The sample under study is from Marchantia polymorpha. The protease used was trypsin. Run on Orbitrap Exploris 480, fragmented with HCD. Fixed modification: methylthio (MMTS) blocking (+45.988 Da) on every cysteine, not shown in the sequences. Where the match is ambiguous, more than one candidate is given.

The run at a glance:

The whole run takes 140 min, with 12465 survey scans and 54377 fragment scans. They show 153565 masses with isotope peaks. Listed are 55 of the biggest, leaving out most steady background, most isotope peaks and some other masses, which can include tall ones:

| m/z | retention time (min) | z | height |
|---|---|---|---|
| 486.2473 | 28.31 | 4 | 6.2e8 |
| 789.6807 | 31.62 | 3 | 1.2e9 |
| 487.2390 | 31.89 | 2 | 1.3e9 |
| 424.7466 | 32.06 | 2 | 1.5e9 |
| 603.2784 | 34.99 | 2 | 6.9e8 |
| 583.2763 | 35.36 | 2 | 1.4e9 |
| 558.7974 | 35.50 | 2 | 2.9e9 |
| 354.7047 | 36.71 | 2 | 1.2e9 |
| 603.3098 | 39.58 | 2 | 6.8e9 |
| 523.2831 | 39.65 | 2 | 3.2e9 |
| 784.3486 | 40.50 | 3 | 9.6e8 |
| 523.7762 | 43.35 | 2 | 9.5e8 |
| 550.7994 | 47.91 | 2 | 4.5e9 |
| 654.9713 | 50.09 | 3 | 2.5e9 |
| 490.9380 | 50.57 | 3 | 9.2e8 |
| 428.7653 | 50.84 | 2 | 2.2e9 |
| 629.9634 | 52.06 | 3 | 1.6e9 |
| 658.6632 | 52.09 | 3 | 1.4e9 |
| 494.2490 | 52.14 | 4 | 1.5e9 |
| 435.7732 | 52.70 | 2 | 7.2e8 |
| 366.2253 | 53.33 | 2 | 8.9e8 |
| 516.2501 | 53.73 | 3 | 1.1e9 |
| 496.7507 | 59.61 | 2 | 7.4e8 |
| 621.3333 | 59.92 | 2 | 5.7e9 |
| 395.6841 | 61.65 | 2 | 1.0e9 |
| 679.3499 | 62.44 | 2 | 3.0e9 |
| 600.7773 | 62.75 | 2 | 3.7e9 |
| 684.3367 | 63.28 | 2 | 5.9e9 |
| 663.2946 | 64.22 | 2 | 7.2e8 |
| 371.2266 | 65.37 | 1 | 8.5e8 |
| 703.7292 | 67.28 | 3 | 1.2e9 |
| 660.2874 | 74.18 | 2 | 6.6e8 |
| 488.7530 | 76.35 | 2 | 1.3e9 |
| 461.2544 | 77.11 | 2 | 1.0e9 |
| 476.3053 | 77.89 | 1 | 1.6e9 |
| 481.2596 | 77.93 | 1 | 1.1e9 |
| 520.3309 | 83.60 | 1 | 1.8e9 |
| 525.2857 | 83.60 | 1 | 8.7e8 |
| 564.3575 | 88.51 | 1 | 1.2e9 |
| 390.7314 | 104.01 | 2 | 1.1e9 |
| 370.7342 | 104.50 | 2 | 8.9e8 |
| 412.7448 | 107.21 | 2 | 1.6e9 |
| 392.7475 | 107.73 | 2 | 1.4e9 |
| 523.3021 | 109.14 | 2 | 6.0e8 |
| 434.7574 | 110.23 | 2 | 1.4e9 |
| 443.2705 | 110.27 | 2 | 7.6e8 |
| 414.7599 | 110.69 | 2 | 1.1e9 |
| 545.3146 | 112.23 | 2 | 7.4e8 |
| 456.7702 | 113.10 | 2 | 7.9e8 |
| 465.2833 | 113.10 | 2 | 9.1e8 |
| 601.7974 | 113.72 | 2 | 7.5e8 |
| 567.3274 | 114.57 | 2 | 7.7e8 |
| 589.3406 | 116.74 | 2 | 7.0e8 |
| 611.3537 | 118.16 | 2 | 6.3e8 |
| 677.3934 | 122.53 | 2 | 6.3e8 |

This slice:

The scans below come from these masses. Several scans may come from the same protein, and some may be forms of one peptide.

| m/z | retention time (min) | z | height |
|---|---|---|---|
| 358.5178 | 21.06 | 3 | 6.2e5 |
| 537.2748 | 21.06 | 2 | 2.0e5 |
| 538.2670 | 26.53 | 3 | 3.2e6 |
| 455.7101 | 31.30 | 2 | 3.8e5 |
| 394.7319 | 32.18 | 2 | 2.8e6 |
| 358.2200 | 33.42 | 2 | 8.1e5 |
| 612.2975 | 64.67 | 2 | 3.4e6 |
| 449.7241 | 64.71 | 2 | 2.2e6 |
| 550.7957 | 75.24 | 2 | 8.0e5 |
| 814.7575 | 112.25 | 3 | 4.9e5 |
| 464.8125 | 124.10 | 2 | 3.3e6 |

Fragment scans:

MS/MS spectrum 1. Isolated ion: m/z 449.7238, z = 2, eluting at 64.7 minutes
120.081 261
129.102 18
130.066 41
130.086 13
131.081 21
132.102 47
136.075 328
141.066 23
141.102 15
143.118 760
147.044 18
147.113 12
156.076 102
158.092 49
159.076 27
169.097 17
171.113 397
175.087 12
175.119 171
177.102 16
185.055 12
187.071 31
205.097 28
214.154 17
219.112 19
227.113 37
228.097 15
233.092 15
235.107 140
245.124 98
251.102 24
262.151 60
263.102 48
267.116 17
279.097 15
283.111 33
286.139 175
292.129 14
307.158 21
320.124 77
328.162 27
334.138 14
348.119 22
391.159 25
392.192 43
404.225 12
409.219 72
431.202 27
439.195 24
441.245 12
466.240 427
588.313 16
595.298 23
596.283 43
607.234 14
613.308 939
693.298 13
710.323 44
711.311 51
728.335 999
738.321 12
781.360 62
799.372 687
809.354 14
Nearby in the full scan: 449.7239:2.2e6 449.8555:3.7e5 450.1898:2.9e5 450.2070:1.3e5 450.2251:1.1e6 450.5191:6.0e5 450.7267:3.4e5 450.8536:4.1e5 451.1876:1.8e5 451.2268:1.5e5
Leading candidate: VADFGFSR - confident, 99%
From: non-specific serine/threonine protein kinase (Mp_3g01680, A0AAF6AWE2)
What each peak is:
imm F: 120.081
a2: 143.118
y1-NH3: 158.092
internal-AD-CO: 159.076
b2: 171.113
y1: 175.119
internal-FG-CO: 177.102
internal-AD: 187.071
internal-FG: 205.097
internal-FS: 235.107
y2-NH3: 245.124
y2: 262.151
internal-DF: 263.102
b3: 286.139
internal-GFS: 292.129
y5++: 307.158
internal-DFG: 320.124
internal-ADF: 334.138
internal-ADFG: 391.159
y3-NH3: 392.192
y3: 409.219
internal-FGFS: 439.195
y4: 466.240
y5-H2O: 595.298
y5-NH3: 596.283
y5: 613.308
y6-H2O: 710.323
y6-NH3: 711.311
y6: 728.335
y7-H2O: 781.360
y7: 799.372

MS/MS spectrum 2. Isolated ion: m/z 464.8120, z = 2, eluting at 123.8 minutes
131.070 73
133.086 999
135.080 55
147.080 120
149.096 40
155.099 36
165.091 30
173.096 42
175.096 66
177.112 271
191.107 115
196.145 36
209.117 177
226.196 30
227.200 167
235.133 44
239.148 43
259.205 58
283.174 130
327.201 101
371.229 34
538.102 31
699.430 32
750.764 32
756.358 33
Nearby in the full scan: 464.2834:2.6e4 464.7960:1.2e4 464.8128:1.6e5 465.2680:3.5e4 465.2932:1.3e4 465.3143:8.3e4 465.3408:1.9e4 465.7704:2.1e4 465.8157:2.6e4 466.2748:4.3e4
Leading candidate: no peptide assigned

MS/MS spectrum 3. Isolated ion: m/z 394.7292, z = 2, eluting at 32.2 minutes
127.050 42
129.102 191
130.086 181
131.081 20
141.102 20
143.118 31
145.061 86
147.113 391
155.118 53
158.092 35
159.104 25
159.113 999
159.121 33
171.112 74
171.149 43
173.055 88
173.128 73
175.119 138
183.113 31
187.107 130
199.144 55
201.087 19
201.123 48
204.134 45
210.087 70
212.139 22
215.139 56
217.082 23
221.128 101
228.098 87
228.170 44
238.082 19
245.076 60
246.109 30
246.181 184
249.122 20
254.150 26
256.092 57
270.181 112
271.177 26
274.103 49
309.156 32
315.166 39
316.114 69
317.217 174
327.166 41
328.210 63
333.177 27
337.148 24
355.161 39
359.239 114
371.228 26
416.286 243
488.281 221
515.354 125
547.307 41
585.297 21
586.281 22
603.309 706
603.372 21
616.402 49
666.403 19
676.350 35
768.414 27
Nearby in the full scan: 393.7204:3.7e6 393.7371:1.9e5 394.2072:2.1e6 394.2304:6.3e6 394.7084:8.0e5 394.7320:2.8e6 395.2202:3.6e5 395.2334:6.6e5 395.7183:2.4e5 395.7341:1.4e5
Leading candidate: DGTVVAVK - confident, 98%
From: non-specific serine/threonine protein kinase (Mp_3g01680, A0AAF6AWE2)
What each peak is:
y1-H2O: 129.102
y1-NH3: 130.086
a2: 145.061
y1: 147.113
b2: 173.055
y2-H2O: 228.170
a3: 246.109
y2: 246.181
b3-H2O: 256.092
internal-VVA: 270.181
b3: 274.103
y3: 317.217
y7-H2O++: 328.210
b4-H2O: 355.161
internal-TVVA: 371.228
y4: 416.286
y5: 515.354
y6: 616.402

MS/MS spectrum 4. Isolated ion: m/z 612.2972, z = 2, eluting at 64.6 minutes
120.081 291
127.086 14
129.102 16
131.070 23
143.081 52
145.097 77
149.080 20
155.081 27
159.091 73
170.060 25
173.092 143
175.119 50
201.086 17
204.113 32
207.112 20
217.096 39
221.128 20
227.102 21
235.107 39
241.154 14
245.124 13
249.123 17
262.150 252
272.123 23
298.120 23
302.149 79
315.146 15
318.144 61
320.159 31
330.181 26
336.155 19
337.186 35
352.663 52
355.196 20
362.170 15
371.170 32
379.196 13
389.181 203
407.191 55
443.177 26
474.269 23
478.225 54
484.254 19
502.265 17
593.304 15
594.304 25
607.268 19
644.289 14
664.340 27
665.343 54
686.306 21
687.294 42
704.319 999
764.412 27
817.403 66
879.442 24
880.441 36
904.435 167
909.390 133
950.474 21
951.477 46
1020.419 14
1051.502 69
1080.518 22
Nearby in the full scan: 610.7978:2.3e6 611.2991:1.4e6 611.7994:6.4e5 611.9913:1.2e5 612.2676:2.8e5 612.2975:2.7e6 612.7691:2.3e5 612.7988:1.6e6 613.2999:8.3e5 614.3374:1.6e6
Leading candidate: ATFSIPETDSR - confident, 99%
From: non-specific serine/threonine protein kinase (Mp_3g01680, A0AAF6AWE2)
What each peak is:
imm F: 120.081
a2: 145.097
b2-H2O: 155.081
b2: 173.092
y1: 175.119
internal-FS-CO: 207.112
internal-FS-H2O: 217.096
internal-TF-CO: 221.128
internal-PE: 227.102
internal-FS: 235.107
y2-NH3: 245.124
internal-TF: 249.123
y2: 262.150
b3-H2O: 302.149
internal-TFS-H2O: 318.144
b3: 320.159
internal-TFS: 336.155
y6++: 352.663
a4: 379.196
b4-H2O: 389.181
b4: 407.191
internal-PETD: 443.177
y4: 478.225
b5-H2O: 502.265
y5: 607.268
y6-H2O: 686.306
y6-NH3: 687.294
y6: 704.319
y7: 817.403
y8: 904.435
y9: 1051.502

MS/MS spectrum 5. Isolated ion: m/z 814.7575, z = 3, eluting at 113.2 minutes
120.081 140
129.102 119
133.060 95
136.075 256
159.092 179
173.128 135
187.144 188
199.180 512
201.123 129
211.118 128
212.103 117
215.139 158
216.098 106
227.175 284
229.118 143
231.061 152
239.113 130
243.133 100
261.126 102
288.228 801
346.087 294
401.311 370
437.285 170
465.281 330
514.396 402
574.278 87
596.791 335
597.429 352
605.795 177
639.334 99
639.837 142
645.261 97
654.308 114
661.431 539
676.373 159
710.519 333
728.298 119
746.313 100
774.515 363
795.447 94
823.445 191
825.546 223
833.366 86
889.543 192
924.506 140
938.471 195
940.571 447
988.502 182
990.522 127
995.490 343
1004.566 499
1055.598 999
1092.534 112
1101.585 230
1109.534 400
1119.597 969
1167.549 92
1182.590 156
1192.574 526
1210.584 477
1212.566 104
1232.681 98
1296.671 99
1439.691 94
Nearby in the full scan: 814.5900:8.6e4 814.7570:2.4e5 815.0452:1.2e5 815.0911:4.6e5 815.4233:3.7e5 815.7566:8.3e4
Leading candidate: unidentified

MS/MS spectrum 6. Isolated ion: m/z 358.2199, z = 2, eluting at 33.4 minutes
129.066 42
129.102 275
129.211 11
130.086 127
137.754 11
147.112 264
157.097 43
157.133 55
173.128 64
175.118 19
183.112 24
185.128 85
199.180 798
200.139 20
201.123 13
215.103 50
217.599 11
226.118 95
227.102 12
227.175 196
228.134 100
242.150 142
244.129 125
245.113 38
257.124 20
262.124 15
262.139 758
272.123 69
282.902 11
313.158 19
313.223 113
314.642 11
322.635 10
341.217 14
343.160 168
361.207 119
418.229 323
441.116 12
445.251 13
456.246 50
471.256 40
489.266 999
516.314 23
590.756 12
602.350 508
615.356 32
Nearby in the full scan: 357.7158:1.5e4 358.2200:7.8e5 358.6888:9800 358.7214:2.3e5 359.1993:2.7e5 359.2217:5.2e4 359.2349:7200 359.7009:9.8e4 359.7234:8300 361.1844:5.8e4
Leading candidate: ILAGVDK - confident, 99%
From: ABC transporter domain-containing protein (AXG93_531s1170, A0A176VP08)
What each peak is:
internal-AG: 129.066
y1-H2O: 129.102
y1-NH3: 130.086
y1: 147.112
internal-GV: 157.097
internal-LA-CO: 157.133
internal-LA: 185.128
a2: 199.180
internal-VD: 215.103
b2: 227.175
internal-AGV: 228.134
internal-LAG: 242.150
y2-H2O: 244.129
y2-NH3: 245.113
y2: 262.139
internal-GVD: 272.123
internal-LAGV: 341.217
internal-AGVD: 343.160
y3: 361.207
y4: 418.229
y5-H2O: 471.256
y5: 489.266
y6: 602.350

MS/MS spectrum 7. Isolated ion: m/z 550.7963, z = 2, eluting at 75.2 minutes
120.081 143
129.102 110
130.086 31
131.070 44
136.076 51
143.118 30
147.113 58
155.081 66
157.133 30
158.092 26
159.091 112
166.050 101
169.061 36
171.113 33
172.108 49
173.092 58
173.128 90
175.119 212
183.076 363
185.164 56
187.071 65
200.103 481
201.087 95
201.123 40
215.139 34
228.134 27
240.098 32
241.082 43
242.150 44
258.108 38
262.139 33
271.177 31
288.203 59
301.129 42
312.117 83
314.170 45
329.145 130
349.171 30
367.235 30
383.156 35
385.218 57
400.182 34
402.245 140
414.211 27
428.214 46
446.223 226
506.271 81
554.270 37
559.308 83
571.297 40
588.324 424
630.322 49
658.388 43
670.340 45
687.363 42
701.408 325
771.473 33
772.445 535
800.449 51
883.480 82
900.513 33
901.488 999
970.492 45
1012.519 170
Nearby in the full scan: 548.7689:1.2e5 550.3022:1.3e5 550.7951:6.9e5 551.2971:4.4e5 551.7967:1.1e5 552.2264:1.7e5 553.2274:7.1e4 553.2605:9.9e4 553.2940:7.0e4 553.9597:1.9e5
Leading candidate: AQEALWNIR - confident, 99%
From: non-specific serine/threonine protein kinase (Mp_3g01680, A0AAF6AWE2)
What each peak is:
y1-NH3: 158.092
imm W: 159.091
a2: 172.108
internal-EA-CO: 173.092
y1: 175.119
b2-NH3: 183.076
b2: 200.103
internal-EA: 201.087
internal-NI: 228.134
internal-QE-H2O: 240.098
internal-QE: 258.108
y2-NH3: 271.177
y2: 288.203
internal-WN: 301.129
b3-NH3: 312.117
internal-EAL: 314.170
b3: 329.145
b4-NH3: 383.156
y3-NH3: 385.218
b4: 400.182
y3: 402.245
internal-LWN: 414.211
y8-H2O++: 506.271
y4-NH3: 571.297
y4: 588.324
y5: 701.408
y6: 772.445
y7-H2O: 883.480
y7: 901.488
y8-NH3: 1012.519

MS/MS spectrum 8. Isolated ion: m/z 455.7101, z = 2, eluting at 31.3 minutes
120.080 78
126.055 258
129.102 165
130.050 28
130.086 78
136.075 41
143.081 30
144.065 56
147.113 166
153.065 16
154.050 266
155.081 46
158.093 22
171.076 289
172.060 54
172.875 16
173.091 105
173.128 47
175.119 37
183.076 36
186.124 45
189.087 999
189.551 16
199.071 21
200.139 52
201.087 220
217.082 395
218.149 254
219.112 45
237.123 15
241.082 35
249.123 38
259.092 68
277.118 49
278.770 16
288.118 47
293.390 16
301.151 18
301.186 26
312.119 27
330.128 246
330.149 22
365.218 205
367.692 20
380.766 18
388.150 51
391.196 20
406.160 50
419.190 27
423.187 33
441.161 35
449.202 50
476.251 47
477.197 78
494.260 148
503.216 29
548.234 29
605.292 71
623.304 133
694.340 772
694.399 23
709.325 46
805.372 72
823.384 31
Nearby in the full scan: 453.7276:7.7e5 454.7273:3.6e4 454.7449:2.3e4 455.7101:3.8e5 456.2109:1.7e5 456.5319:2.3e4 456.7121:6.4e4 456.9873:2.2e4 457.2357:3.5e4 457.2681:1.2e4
Leading candidate: SEAEEFAK - confident, 99%
From: AB hydrolase-1 domain-containing protein (MARPO_0030s0015, A0A2R6X835)
What each peak is:
imm F: 120.080
y1-H2O: 129.102
y1-NH3: 130.086
y1: 147.113
internal-EA-CO: 173.091
internal-EA-H2O: 183.076
a2: 189.087
b2-H2O: 199.071
y2-H2O: 200.139
internal-EA: 201.087
b2: 217.082
y2: 218.149
internal-FA: 219.112
internal-EE-H2O: 241.082
internal-EF-CO: 249.123
internal-EE: 259.092
internal-EF: 277.118
b3: 288.118
internal-EAE-H2O: 312.119
internal-EAE: 330.128
y3: 365.218
internal-EEF-H2O: 388.150
internal-EEF: 406.160
y4-H2O: 476.251
internal-AEEF: 477.197
y4: 494.260
y5-H2O: 605.292
y5: 623.304
y6: 694.340
y7-H2O: 805.372
y7: 823.384

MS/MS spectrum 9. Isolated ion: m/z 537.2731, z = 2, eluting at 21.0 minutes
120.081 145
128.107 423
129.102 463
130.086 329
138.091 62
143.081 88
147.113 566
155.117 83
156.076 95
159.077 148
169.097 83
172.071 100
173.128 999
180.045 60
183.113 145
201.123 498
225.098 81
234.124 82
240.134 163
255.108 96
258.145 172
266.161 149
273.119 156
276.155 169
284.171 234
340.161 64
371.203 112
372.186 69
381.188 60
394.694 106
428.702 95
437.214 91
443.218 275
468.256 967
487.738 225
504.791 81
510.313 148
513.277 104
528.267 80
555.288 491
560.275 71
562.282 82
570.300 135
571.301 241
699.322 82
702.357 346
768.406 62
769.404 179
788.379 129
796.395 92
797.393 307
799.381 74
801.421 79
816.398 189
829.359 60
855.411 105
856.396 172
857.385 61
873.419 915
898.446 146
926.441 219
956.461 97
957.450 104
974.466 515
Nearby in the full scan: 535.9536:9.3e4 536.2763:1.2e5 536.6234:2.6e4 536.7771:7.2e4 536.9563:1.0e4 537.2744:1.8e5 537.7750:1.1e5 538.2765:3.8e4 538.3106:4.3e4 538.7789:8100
Leading candidate: VTGNFSPSHK - confident, 99%
From: non-specific serine/threonine protein kinase (Mp_3g01680, A0AAF6AWE2)
What each peak is:
imm F: 120.081
y1-H2O: 129.102
y1-NH3: 130.086
y1: 147.113
internal-TG: 159.077
internal-GN: 172.071
a2: 173.128
b2-H2O: 183.113
b2: 201.123
internal-SH: 225.098
b3-H2O: 240.134
internal-TGN-H2O: 255.108
b3: 258.145
y2-H2O: 266.161
internal-TGN: 273.119
y2: 284.171
y3: 371.203
b4: 372.186
y8-NH3++: 428.702
y8++: 437.214
y4: 468.256
y9++: 487.738
precursor-H2O++: 528.267
y5: 555.288
y6: 702.357
y7: 816.398
y8-H2O: 855.411
y8-NH3: 856.396
y8: 873.419
y9-H2O: 956.461
y9: 974.466

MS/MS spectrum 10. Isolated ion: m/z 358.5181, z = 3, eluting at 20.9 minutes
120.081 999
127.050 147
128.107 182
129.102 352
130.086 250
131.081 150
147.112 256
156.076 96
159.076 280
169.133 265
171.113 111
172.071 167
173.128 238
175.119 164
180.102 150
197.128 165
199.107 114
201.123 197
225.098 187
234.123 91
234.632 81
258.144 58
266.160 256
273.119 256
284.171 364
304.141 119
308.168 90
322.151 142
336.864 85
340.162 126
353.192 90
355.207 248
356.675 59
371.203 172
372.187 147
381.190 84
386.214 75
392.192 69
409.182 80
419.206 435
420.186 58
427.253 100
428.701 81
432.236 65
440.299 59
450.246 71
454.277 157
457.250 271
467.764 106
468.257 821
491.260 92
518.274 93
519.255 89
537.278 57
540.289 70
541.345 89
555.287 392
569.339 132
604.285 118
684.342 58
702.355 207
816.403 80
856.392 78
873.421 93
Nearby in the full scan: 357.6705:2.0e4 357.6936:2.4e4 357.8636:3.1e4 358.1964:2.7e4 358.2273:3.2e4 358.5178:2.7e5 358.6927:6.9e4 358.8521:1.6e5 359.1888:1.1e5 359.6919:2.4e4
Same neutral mass as scan 9, at another charge and at about the same time. The peaks in common include that scan's y1, y2, y3, y4, y5, y6, y7 and y8.
Leading candidate: VTGNFSPSHK - confident, 99%
From: non-specific serine/threonine protein kinase (Mp_3g01680, A0AAF6AWE2)
What each peak is:
imm F: 120.081
y1-H2O: 129.102
y1-NH3: 130.086
internal-TG-CO: 131.081
y1: 147.112
internal-TG: 159.076
internal-GN: 172.071
a2: 173.128
b2: 201.123
internal-SH: 225.098
y4++: 234.632
b3: 258.144
y2-H2O: 266.160
internal-TGN: 273.119
y2: 284.171
internal-PSH-H2O: 304.141
internal-PSH: 322.151
y3-H2O: 353.192
y3: 371.203
b4: 372.187
internal-SPSH: 409.182
internal-TGNF: 420.186
y8-NH3++: 428.701
y4-H2O: 450.246
y4: 468.257
a5: 491.260
b5: 519.255
y5-H2O: 537.278
y5: 555.287
y6-H2O: 684.342
y6: 702.355
y7: 816.403
y8-NH3: 856.392
y8: 873.421

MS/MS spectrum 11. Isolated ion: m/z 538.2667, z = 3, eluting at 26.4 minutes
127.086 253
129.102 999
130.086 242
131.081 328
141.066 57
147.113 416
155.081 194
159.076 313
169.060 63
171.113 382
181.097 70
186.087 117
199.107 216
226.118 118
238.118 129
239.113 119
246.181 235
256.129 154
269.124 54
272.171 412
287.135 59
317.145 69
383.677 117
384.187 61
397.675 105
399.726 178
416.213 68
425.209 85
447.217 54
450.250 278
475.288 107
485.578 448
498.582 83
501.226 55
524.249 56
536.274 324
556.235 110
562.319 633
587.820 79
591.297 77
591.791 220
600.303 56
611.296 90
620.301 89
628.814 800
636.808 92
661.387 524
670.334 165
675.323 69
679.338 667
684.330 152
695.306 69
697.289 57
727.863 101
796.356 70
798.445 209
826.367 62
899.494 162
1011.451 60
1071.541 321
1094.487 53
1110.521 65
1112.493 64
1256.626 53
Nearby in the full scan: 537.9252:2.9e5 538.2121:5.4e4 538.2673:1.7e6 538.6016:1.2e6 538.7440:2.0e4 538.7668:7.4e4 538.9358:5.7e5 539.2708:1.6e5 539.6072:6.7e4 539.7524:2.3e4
Leading candidate: TGPTGQGDTHVSTQVK - confident, 99%
From: non-specific serine/threonine protein kinase (Mp_3g01680, A0AAF6AWE2)
What each peak is:
internal-GP-CO: 127.086
y1-H2O: 129.102
y1-NH3: 130.086
a2: 131.081
b2-H2O: 141.066
y1: 147.113
internal-GP: 155.081
b2: 159.076
internal-PT-CO: 171.113
internal-PT-H2O: 181.097
internal-GQ: 186.087
internal-PT: 199.107
b3-H2O: 238.118
internal-TH: 239.113
y2: 246.181
b3: 256.129
internal-TGQ-H2O: 269.124
internal-TGQ: 287.135
internal-STQ: 317.145
internal-PTGQ: 384.187
y7++: 399.726
internal-VSTQ: 416.213
y8++: 450.250
y4: 475.288
y14+++: 485.578
b6-H2O: 524.249
y10++: 536.274
internal-PTGQGD: 556.235
y5: 562.319
y11-H2O++: 591.297
y11-NH3++: 591.791
y11++: 600.303
y12-NH3++: 620.301
y12++: 628.814
y6: 661.387
y13-H2O++: 670.334
y13++: 679.338
y14++: 727.863
y7: 798.445
y8: 899.494
y10: 1071.541
y12: 1256.626

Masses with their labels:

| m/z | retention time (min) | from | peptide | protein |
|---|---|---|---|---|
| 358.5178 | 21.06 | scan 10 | VTGNFSPSHK | non-specific serine/threonine protein kinase (A0AAF6AWE2) |
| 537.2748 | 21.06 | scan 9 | VTGNFSPSHK | non-specific serine/threonine protein kinase (A0AAF6AWE2) |
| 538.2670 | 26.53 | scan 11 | TGPTGQGDTHVSTQVK | non-specific serine/threonine protein kinase (A0AAF6AWE2) |
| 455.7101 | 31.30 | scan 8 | SEAEEFAK | AB hydrolase-1 domain-containing protein (A0A2R6X835) |
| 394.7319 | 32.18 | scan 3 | DGTVVAVK | non-specific serine/threonine protein kinase (A0AAF6AWE2) |
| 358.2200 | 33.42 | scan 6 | ILAGVDK | ABC transporter domain-containing protein (A0A176VP08) |
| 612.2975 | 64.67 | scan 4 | ATFSIPETDSR | non-specific serine/threonine protein kinase (A0AAF6AWE2) |
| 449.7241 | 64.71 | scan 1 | VADFGFSR | non-specific serine/threonine protein kinase (A0AAF6AWE2) |
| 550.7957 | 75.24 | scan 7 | AQEALWNIR | non-specific serine/threonine protein kinase (A0AAF6AWE2) |
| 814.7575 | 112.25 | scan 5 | unassigned | - |
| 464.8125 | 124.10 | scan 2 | unassigned | - |

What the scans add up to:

- Scans 1, 3, 4, 7, 9, 10 and 11: 6 peptides of non-specific serine/threonine protein kinase (Mp_3g01680, A0AAF6AWE2). These scans cover residues 256-265, 281-288, 402-425, 530-538 and 562-572 of its 609 residues.